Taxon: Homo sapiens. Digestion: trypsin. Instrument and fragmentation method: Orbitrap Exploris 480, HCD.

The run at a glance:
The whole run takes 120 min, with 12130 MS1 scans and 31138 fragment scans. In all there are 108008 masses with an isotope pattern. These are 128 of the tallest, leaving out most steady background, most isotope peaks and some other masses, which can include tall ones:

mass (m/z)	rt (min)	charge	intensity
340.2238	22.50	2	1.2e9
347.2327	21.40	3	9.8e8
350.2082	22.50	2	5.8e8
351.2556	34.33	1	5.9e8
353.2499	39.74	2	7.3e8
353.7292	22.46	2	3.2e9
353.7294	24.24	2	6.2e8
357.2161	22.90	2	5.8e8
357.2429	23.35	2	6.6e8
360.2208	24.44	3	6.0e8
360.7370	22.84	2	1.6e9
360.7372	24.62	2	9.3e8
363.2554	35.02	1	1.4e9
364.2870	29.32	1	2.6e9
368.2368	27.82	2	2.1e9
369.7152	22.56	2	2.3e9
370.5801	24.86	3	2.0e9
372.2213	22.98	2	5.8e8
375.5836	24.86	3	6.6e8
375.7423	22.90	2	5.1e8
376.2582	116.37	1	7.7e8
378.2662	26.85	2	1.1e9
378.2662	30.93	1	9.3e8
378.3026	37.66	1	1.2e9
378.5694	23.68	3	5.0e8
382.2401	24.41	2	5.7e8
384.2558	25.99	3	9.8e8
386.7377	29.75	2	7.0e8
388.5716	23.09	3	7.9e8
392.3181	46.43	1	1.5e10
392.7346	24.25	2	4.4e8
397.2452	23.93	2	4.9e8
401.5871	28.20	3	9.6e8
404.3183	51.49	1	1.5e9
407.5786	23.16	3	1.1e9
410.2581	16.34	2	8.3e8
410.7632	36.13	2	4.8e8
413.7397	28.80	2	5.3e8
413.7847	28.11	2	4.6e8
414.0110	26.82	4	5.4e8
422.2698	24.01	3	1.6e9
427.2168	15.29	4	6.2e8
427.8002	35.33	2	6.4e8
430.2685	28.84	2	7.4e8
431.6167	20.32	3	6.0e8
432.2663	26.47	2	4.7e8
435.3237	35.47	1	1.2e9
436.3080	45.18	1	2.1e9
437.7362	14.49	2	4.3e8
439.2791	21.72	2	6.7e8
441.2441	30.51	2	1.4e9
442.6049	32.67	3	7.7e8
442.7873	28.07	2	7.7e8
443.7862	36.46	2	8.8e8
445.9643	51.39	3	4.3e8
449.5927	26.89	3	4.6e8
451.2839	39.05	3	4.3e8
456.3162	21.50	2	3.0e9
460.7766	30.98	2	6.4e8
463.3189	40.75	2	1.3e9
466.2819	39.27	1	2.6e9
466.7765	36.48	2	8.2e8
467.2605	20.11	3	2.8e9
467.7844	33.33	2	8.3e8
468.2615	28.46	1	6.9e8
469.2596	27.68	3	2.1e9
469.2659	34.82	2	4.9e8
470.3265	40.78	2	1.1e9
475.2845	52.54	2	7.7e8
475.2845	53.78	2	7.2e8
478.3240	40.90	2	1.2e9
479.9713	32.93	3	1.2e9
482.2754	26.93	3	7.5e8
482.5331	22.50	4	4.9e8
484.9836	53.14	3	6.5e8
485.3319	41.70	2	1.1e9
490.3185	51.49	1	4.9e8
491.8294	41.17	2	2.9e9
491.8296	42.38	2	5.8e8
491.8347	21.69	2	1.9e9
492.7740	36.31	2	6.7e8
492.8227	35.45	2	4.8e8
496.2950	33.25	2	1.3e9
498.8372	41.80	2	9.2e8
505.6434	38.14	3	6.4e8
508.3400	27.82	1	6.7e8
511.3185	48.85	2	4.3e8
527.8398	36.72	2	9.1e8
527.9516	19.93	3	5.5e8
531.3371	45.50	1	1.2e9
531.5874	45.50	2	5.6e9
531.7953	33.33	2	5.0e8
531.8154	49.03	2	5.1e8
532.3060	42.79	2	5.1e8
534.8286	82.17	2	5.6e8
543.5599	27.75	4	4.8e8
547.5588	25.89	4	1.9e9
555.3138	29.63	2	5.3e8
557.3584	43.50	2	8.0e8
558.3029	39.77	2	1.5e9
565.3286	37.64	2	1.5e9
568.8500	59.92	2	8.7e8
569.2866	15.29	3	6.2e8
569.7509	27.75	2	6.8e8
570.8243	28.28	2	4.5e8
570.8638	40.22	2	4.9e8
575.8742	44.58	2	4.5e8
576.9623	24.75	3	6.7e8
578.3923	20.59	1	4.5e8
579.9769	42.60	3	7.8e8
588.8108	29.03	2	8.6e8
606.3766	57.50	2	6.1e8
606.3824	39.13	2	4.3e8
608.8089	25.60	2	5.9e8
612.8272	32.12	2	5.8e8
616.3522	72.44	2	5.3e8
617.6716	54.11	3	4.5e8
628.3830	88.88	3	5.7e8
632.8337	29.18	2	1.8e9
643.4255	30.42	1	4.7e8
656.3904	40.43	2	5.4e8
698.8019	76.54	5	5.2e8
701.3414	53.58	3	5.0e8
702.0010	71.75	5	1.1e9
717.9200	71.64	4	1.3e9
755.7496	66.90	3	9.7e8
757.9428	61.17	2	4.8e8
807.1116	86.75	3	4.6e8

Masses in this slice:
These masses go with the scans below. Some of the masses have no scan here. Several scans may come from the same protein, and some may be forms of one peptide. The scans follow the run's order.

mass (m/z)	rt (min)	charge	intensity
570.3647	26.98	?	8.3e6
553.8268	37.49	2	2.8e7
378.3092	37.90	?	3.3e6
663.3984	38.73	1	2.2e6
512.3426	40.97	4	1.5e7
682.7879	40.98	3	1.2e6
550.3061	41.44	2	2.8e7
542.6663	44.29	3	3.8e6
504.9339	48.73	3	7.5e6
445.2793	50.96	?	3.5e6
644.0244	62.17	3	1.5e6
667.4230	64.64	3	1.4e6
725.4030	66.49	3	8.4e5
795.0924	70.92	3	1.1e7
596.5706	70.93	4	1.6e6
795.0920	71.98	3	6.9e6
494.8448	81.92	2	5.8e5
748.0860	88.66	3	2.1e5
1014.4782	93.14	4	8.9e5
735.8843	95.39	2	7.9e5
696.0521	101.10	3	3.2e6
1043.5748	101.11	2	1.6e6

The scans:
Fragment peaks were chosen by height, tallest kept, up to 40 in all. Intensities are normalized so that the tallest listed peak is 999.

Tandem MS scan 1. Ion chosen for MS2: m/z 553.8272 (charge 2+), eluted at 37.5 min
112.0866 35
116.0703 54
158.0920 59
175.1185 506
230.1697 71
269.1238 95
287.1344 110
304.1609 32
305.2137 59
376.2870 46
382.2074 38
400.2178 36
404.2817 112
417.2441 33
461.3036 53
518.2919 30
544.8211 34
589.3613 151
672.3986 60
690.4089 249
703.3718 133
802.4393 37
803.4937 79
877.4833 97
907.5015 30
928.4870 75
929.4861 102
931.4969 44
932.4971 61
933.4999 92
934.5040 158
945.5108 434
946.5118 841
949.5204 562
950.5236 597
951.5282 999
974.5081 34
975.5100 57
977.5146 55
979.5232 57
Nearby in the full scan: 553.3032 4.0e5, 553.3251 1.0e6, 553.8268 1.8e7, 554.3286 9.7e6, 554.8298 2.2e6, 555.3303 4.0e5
Best hit: [TMTpro]-VGQTIER
Posterior probability: 99%
Peak labels: 175.1185 is y(1) | 304.1609 is y(2) | 417.2441 is y(3) | 518.2919 is y(4) | 703.3718 is y(6) | 404.2817 is b(1) | 461.3036 is b(2) | 589.3613 is b(3) | 690.4089 is b(4) | 803.4937 is b(5) | 158.0920 is y(1)-NH3 | 287.1344 is y(2)-NH3 | 400.2178 is y(3)-NH3 | 672.3986 is b(4)-H2O | 376.2870 is a(1) | 544.8211 is prec-H2O++ | 112.0866 is imm(R-NH3) | 305.2137 is whole tag

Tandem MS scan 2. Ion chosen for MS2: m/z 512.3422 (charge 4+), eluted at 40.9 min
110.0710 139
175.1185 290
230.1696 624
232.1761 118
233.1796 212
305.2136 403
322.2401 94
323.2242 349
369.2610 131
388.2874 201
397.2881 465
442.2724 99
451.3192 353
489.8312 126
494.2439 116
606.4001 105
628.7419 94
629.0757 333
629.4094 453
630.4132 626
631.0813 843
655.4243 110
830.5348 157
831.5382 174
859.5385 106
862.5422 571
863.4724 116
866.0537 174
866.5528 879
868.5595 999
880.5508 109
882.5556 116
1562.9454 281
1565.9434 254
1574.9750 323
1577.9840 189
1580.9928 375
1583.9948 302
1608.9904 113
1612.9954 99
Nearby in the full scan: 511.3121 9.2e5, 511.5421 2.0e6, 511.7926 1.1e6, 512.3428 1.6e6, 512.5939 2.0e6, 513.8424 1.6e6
Best hit: [TMTpro]-K[TMTpro]LQANK[TMTpro]K[TMTpro]
Posterior probability: 90%
Peak labels: 451.3192 is y(1) | 655.4243 is y(6)++ | 369.2610 is b(1)++ | 489.8312 is b(3)++ | 305.2136 is whole tag

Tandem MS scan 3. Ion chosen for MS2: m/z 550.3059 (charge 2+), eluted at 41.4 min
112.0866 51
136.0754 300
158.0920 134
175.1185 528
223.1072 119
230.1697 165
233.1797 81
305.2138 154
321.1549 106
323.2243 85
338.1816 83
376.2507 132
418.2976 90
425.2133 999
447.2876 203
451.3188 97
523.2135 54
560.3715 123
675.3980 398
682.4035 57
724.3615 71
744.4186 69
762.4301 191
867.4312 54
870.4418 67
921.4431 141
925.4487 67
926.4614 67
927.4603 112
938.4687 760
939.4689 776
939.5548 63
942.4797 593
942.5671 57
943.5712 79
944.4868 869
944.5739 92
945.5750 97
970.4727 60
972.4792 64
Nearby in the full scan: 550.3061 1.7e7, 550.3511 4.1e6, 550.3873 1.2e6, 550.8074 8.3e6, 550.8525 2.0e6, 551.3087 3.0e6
Best hit: [TMTpro]-AAIDSYR
Posterior probability: 99%
Peak labels: 175.1185 is y(1) | 338.1816 is y(2) | 425.2133 is y(3) | 724.3615 is y(6) | 376.2507 is b(1) | 447.2876 is b(2) | 560.3715 is b(3) | 675.3980 is b(4) | 762.4301 is b(5) | 158.0920 is y(1)-NH3 | 321.1549 is y(2)-NH3 | 523.2135 is y(4)-NH3 | 744.4186 is b(5)-H2O | 112.0866 is imm(R-NH3) | 136.0754 is imm(Y) | 305.2138 is whole tag

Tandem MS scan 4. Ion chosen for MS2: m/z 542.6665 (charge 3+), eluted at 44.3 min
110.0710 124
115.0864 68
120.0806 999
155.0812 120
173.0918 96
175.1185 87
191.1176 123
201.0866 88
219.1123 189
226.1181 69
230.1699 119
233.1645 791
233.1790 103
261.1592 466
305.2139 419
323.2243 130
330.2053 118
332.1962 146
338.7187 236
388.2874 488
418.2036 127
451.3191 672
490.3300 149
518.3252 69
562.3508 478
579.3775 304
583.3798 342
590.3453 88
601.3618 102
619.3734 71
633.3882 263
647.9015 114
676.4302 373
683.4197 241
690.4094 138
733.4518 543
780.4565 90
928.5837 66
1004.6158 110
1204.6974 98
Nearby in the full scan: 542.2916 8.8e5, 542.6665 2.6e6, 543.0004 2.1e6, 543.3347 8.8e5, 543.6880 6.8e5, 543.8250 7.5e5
Best hit: IFAEK[TMTpro]GPQK[TMTpro]
Posterior probability: 99%
Peak labels: 451.3191 is y(1) | 579.3775 is y(2) | 676.4302 is y(3) | 338.7187 is y(3)++ | 733.4518 is y(4) | 583.3798 is y(5)++ | 647.9015 is y(6)++ | 683.4197 is y(7)++ | 261.1592 is b(2) | 332.1962 is b(3) | 562.3508 is y(2)-NH3 | 330.2053 is y(3)-NH3++ | 233.1645 is a(2) | 155.0812 is int. GP | 173.0918 is int. AE-CO | 191.1176 is int. FA-CO | 201.0866 is int. AE | 219.1123 is int. FA | 226.1181 is int. PQ | 490.3300 is int. K[TMTpro]G | 601.3618 is int. EK[TMTpro]G-H2O | 619.3734 is int. EK[TMTpro]G | 633.3882 is int. AEK[TMTpro] | 690.4094 is int. AEK[TMTpro]G | 780.4565 is int. FAEK[TMTpro] | 120.0806 is imm(F) | 305.2139 is whole tag

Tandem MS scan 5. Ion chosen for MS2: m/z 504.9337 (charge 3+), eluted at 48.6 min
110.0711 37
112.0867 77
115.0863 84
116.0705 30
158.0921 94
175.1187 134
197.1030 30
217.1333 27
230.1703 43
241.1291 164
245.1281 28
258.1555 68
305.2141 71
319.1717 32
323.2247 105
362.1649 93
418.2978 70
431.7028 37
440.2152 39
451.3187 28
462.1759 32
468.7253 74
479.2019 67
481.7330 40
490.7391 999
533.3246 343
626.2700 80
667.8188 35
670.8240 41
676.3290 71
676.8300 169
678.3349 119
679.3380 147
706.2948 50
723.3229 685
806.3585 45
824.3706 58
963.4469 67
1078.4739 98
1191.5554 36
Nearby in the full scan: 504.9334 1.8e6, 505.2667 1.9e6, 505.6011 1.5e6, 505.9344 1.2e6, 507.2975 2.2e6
Best hit: [TMTpro]-LDTRPFC[Carbamidomethyl]SGR
Posterior probability: 99%
Peak labels: 175.1187 is y(1) | 319.1717 is y(3) | 479.2019 is y(4) | 626.2700 is y(5) | 723.3229 is y(6) | 362.1649 is y(6)++ | 440.2152 is y(7)++ | 490.7391 is y(8)++ | 418.2978 is b(1) | 533.3246 is b(2) | 158.0921 is y(1)-NH3 | 462.1759 is y(4)-NH3 | 706.2948 is y(6)-NH3 | 431.7028 is y(7)-NH3++ | 963.4469 is y(8)-NH3 | 481.7330 is y(8)-H2O++ | 1078.4739 is y(9)-NH3 | 217.1333 is int. PF-CO | 245.1281 is int. PF | 258.1555 is int. TR | 112.0867 is imm(R-NH3) | 305.2141 is whole tag

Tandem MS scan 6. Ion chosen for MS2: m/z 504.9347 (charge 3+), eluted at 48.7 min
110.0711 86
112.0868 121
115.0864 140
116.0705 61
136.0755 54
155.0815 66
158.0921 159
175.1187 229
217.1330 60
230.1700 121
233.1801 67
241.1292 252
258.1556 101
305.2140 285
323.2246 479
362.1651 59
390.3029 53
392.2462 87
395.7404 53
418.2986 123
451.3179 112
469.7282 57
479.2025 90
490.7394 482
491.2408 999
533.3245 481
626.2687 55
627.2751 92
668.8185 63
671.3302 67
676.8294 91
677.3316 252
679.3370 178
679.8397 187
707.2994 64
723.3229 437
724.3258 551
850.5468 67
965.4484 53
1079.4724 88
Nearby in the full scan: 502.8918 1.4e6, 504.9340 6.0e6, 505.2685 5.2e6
The same precursor as scan 5 and at about the same time. The peaks in common include that scan's b(1), b(2), y(1), y(4), y(5), y(6), y(6)++ and y(8)++.
Best hit: [TMTpro]-LDTRPFC[Carbamidomethyl]SGR
Posterior probability: 99%
Peak labels: 175.1187 is y(1) | 479.2025 is y(4) | 626.2687 is y(5) | 723.3229 is y(6) | 362.1651 is y(6)++ | 490.7394 is y(8)++ | 418.2986 is b(1) | 533.3245 is b(2) | 395.7404 is b(4)++ | 158.0921 is y(1)-NH3 | 390.3029 is a(1) | 112.0868 is imm(R-NH3) | 305.2140 is whole tag

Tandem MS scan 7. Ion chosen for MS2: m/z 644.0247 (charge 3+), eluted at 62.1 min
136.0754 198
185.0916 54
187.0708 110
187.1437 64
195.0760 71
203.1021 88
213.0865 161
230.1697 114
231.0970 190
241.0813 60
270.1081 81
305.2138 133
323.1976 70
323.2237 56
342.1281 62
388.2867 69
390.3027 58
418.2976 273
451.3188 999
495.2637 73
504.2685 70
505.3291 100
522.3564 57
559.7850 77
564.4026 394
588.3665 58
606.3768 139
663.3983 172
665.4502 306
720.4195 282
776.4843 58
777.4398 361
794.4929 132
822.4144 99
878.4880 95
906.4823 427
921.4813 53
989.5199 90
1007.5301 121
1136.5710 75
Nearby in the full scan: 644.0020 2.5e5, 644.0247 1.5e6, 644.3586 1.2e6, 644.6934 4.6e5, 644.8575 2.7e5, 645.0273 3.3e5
Best hit: [TMTpro]-ISTGGGETEETLK[TMTpro]
Posterior probability: 99%
Peak labels: 451.3188 is y(1) | 564.4026 is y(2) | 665.4502 is y(3) | 794.4929 is y(4) | 418.2976 is b(1) | 505.3291 is b(2) | 606.3768 is b(3) | 663.3983 is b(4) | 720.4195 is b(5) | 777.4398 is b(6) | 906.4823 is b(7) | 1007.5301 is b(8) | 1136.5710 is b(9) | 776.4843 is y(4)-H2O | 588.3665 is b(3)-H2O | 989.5199 is b(8)-H2O | 390.3027 is a(1) | 878.4880 is a(7) | 187.0708 is int. GE | 203.1021 is int. ET-CO | 213.0865 is int. ET-H2O | 231.0970 is int. ET | 305.2138 is whole tag

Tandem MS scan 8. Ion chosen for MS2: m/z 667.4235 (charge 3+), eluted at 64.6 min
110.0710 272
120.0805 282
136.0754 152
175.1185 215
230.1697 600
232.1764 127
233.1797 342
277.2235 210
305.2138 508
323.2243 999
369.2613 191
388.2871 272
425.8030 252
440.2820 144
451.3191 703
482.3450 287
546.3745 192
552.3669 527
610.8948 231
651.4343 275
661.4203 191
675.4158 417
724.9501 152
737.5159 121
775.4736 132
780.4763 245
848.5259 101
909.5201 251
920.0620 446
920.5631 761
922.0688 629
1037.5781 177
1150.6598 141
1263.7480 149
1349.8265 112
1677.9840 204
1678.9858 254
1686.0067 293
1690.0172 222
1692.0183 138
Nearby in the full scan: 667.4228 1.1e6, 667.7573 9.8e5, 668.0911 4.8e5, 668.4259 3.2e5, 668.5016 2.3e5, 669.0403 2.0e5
Best hit: [TMTpro]-K[TMTpro]LLQEEVTK[TMTpro]
Posterior probability: 99%
Peak labels: 451.3191 is y(1) | 552.3669 is y(2) | 651.4343 is y(3) | 780.4763 is y(4) | 909.5201 is y(5) | 1037.5781 is y(6) | 1150.6598 is y(7) | 1263.7480 is y(8) | 737.5159 is b(1) | 369.2613 is b(1)++ | 425.8030 is b(2)++ | 482.3450 is b(3)++ | 546.3745 is b(4)++ | 610.8948 is b(5)++ | 1349.8265 is b(6) | 675.4158 is b(6)++ | 724.9501 is b(7)++ | 775.4736 is b(8)++ | 661.4203 is prec-H2O+++ | 305.2138 is whole tag

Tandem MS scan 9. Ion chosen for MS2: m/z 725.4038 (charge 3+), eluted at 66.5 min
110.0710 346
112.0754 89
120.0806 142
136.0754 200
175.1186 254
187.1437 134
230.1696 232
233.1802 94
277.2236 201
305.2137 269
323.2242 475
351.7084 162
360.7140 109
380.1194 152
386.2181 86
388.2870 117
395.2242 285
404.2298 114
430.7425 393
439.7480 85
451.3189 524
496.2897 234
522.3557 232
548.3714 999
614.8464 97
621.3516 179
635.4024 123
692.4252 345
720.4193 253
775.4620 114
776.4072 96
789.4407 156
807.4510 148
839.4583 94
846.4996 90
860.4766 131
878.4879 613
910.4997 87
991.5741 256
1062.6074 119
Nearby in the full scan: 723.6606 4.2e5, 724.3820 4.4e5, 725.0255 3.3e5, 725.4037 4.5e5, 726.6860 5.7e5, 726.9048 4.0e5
Best hit: [TMTpro]-SQTVSAIATTAM[Oxidation]GSPK[TMTpro]
Posterior probability: 99%
Peak labels: 451.3189 is y(1) | 548.3714 is y(2) | 635.4024 is y(3) | 692.4252 is y(4) | 839.4583 is y(5) | 910.4997 is y(6) | 621.3516 is b(3) | 720.4193 is b(4) | 807.4510 is b(5) | 878.4879 is b(6) | 991.5741 is b(7) | 1062.6074 is b(8) | 775.4620 is y(5)-CH4SO | 846.4996 is y(6)-CH4SO | 789.4407 is b(5)-H2O | 860.4766 is b(6)-H2O | 305.2137 is whole tag

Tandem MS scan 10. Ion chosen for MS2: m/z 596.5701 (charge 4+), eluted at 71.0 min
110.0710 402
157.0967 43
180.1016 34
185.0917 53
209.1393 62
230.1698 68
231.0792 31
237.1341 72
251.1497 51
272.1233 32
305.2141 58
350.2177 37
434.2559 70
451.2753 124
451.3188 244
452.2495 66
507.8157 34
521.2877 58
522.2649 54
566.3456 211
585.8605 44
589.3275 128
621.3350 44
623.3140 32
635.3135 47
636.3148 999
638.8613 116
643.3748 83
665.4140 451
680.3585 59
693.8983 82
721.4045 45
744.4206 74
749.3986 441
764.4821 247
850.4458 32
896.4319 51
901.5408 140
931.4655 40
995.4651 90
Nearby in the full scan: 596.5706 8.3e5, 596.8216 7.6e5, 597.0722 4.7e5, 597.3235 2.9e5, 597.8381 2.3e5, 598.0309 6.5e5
Best hit: [TMTpro]-ESDIM[Oxidation]TTN[Deamidated]GVIHVVDK[TMTpro]
Posterior probability: 99%
Peak labels: 451.3188 is y(1) | 566.3456 is y(2) | 665.4140 is y(3) | 764.4821 is y(4) | 901.5408 is y(5) | 451.2753 is y(5)++ | 507.8157 is y(6)++ | 585.8605 is y(8)++ | 643.3748 is y(9)++ | 693.8983 is y(10)++ | 744.4206 is y(11)++ | 434.2559 is b(1) | 521.2877 is b(2) | 636.3148 is b(3) | 749.3986 is b(4) | 896.4319 is b(5) | 721.4045 is a(4) | 157.0967 is int. GV | 209.1393 is int. HV-CO | 237.1341 is int. HV | 251.1497 is int. IH | 272.1233 is int. N[Deamidated]GV | 350.2177 is int. VIH | 110.0710 is imm(H) | 305.2141 is whole tag

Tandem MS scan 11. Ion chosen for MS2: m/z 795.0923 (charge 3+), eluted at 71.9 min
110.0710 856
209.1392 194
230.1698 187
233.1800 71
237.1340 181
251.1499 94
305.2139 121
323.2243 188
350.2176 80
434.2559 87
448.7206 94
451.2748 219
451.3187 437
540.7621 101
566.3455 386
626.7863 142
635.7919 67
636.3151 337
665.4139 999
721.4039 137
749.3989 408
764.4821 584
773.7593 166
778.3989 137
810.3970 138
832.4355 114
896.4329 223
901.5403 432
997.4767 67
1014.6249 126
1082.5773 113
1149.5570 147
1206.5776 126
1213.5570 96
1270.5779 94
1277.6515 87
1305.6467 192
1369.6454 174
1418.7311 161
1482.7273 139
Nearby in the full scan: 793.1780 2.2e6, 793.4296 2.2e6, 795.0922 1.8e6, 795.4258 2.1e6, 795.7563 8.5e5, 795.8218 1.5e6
The same neutral mass as scan 10, in a different charge state. Shared peaks include scan 10's b(4), b(5), y(1), y(2), y(3), y(4), y(5) and y(5)++.
Best hit: [TMTpro]-ESDIM[Oxidation]TTN[Deamidated]GVIHVVDK[TMTpro]
Posterior probability: 95%
Peak labels: 451.3187 is y(1) | 566.3455 is y(2) | 665.4139 is y(3) | 764.4821 is y(4) | 901.5403 is y(5) | 451.2748 is y(5)++ | 1014.6249 is y(6) | 434.2559 is b(1) | 636.3151 is b(3) | 749.3989 is b(4) | 896.4329 is b(5) | 997.4767 is b(6) | 1213.5570 is b(8) | 1270.5779 is b(9) | 1369.6454 is b(10) | 1482.7273 is b(11) | 810.3970 is b(12)++ | 832.4355 is b(5)-CH4SO | 1149.5570 is b(8)-CH4SO | 1206.5776 is b(9)-CH4SO | 1305.6467 is b(10)-CH4SO | 1418.7311 is b(11)-CH4SO | 721.4039 is a(4) | 773.7593 is prec-CH4SO+++ | 209.1392 is int. HV-CO | 237.1340 is int. HV | 251.1499 is int. IH | 350.2176 is int. VIH | 110.0710 is imm(H) | 305.2139 is whole tag

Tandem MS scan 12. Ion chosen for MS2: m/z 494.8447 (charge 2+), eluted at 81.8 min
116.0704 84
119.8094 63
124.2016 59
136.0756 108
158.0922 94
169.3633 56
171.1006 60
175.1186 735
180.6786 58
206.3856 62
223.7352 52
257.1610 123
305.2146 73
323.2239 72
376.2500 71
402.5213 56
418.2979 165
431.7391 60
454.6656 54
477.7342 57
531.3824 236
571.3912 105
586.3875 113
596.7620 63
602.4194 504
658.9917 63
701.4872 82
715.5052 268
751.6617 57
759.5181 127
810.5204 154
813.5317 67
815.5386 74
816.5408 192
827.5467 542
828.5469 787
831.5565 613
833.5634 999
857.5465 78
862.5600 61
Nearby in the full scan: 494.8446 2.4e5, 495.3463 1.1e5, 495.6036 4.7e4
Best hit: no peptide assigned

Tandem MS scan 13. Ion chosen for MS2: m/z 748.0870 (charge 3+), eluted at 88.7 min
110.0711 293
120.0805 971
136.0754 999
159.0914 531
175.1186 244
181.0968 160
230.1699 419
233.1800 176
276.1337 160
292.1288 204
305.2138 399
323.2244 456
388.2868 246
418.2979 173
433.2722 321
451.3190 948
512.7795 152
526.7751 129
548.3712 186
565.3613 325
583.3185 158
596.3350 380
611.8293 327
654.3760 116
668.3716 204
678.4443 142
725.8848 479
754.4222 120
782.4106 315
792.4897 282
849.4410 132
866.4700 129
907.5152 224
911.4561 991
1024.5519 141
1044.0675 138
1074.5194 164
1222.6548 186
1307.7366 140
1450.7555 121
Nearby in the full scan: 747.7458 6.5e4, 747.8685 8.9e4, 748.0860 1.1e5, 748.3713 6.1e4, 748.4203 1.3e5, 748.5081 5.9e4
Best hit: [TMTpro]-REEFWLGLDNLNK[TMTpro]
Posterior probability: 99%
Peak labels: 451.3190 is y(1) | 565.3613 is y(2) | 678.4443 is y(3) | 792.4897 is y(4) | 907.5152 is y(5) | 866.4700 is b(4) | 526.7751 is b(5)++ | 583.3185 is b(6)++ | 1222.6548 is b(7) | 611.8293 is b(7)++ | 668.3716 is b(8)++ | 1450.7555 is b(9) | 725.8848 is b(9)++ | 849.4410 is b(4)-NH3 | 120.0805 is imm(F) | 159.0914 is imm(W) | 305.2138 is whole tag

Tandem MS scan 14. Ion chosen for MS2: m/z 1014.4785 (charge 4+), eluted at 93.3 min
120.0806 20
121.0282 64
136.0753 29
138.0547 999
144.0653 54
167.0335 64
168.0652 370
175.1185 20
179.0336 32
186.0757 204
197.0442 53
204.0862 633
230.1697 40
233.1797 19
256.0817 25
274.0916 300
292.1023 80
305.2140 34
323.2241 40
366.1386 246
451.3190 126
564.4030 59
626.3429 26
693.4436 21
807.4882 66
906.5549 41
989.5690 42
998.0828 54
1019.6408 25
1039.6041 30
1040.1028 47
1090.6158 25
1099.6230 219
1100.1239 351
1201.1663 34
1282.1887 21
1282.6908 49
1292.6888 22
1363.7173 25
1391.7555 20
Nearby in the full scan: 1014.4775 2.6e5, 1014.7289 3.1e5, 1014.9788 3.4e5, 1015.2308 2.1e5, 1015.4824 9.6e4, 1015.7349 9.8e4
Best hit: [TMTpro]-EVNDTLLVNELK[TMTpro] carrying about 2060 Da of N-glycan of unsettled composition
Posterior probability: 90%
Peak labels: 451.3190 is y(1) | 564.4030 is y(2) | 693.4436 is y(3) | 807.4882 is y(4) | 906.5549 is y(5) | 1019.6408 is y(6) | 138.0547 is HexNAc fragment oxonium | 144.0653 is HexNAc fragment oxonium | 168.0652 is HexNAc-2H2O oxonium | 186.0757 is HexNAc-H2O oxonium | 204.0862 is HexNAc oxonium | 274.0916 is NeuAc-H2O oxonium | 292.1023 is NeuAc oxonium | 366.1386 is HexHexNAc oxonium | 998.0828 is Y0++ | 1099.6230 is Y1++ | 1201.1663 is Y2++ | 1282.1887 is Y3++ | 305.2140 is whole tag | 1100.1239 is Y1++ 13C | 1282.6908 is Y3++ 13C

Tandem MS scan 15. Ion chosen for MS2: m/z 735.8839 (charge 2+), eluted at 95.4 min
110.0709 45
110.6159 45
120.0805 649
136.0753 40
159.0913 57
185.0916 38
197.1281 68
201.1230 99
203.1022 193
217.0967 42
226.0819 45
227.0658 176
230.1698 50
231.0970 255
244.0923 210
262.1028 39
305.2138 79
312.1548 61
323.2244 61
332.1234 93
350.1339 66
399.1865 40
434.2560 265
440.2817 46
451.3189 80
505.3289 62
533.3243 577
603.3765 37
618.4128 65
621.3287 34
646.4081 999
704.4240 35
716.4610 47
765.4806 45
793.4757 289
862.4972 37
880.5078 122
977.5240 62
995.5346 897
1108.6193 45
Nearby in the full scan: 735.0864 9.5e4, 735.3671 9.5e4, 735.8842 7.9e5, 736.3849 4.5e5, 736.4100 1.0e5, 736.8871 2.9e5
Best hit: [TMTpro]-EVIFSDITEN
Posterior probability: 99%
Peak labels: 262.1028 is y(2) | 434.2560 is b(1) | 533.3243 is b(2) | 646.4081 is b(3) | 793.4757 is b(4) | 880.5078 is b(5) | 995.5346 is b(6) | 1108.6193 is b(7) | 244.0923 is y(2)-H2O | 862.4972 is b(5)-H2O | 977.5240 is b(6)-H2O | 505.3289 is a(2) | 618.4128 is a(3) | 765.4806 is a(4) | 203.1022 is int. TE-CO | 231.0970 is int. TE | 332.1234 is int. FSD-H2O | 350.1339 is int. FSD | 120.0805 is imm(F) | 305.2138 is whole tag

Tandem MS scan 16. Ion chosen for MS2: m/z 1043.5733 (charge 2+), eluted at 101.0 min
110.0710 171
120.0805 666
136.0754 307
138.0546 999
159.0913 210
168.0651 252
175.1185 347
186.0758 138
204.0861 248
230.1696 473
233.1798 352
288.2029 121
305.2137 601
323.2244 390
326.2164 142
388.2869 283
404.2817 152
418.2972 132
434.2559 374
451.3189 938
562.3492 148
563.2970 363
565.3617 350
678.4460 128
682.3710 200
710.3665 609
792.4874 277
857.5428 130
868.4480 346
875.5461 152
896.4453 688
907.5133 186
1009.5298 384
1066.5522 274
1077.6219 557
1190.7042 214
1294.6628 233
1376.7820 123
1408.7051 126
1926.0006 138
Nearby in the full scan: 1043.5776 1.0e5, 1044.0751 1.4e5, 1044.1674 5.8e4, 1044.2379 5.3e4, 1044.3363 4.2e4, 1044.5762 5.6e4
Relative to scan 13, the neutral mass is about 156.11 Da lighter. Recurring here: that scan's y(1), y(2), y(3), y(4) and y(5). Shifted by that mass: that scan's b(4) to 710.3665 (b(3) here), b(7) to 1066.5522 (b(6) here), b(9) to 1294.6628 (b(8) here).
Best hit: [TMTpro]-EEFWLGLDNLNK[TMTpro]
Posterior probability: 99%
Peak labels: 451.3189 is y(1) | 565.3617 is y(2) | 678.4460 is y(3) | 792.4874 is y(4) | 907.5133 is y(5) | 1077.6219 is y(7) | 1190.7042 is y(8) | 1376.7820 is y(9) | 434.2559 is b(1) | 563.2970 is b(2) | 710.3665 is b(3) | 896.4453 is b(4) | 1009.5298 is b(5) | 1066.5522 is b(6) | 1294.6628 is b(8) | 1408.7051 is b(9) | 682.3710 is a(3) | 868.4480 is a(4) | 120.0805 is imm(F) | 159.0913 is imm(W) | 305.2137 is whole tag

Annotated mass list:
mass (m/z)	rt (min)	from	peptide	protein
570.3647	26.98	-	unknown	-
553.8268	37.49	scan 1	[TMTpro]-VGQTIER	HNRNPM
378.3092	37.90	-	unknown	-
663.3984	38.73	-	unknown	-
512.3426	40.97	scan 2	[TMTpro]-K[TMTpro]LQANK[TMTpro]K[TMTpro]	POSTN
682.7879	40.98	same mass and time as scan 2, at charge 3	[TMTpro]-K[TMTpro]LQANK[TMTpro]K[TMTpro]	POSTN
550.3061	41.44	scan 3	[TMTpro]-AAIDSYR	TNC
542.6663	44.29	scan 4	IFAEK[TMTpro]GPQK[TMTpro]	TNC
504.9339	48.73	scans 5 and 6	[TMTpro]-LDTRPFC[Carbamidomethyl]SGR	TNC
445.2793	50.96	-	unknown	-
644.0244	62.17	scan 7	[TMTpro]-ISTGGGETEETLK[TMTpro]	POSTN
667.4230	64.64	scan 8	[TMTpro]-K[TMTpro]LLQEEVTK[TMTpro]	POSTN
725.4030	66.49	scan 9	[TMTpro]-SQTVSAIATTAM[Oxidation]GSPK[TMTpro]	TNC
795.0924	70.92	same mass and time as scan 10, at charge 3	[TMTpro]-ESDIM[Oxidation]TTN[Deamidated]GVIHVVDK[TMTpro]	POSTN
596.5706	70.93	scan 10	[TMTpro]-ESDIM[Oxidation]TTN[Deamidated]GVIHVVDK[TMTpro]	POSTN
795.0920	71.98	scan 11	[TMTpro]-ESDIM[Oxidation]TTN[Deamidated]GVIHVVDK[TMTpro]	POSTN
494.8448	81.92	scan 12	unknown	-
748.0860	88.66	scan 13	[TMTpro]-REEFWLGLDNLNK[TMTpro]	TNC
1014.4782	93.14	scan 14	[TMTpro]-EVNDTLLVNELK[TMTpro] plus an N-glycan near 2060 Da; its composition is open	POSTN
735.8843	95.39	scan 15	[TMTpro]-EVIFSDITEN	TNC
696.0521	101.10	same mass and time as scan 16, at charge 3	[TMTpro]-EEFWLGLDNLNK[TMTpro]	TNC
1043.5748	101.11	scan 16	[TMTpro]-EEFWLGLDNLNK[TMTpro]	TNC

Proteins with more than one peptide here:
- Scans 2, 7, 8, 10, 11 and 14: 5 peptides of Periostin (POSTN, Q15063). These scans cover residues 597-608, 611-626, 765-786 and 816-822 of its 836 residues.
- Scans 3, 4, 5, 6, 9, 13, 15 and 16: 7 peptides of Tenascin (TNC, P24821). These scans cover residues 155-164, 918-924, 1699-1724, 1867-1875 and 2051-2063 of its 2201 residues.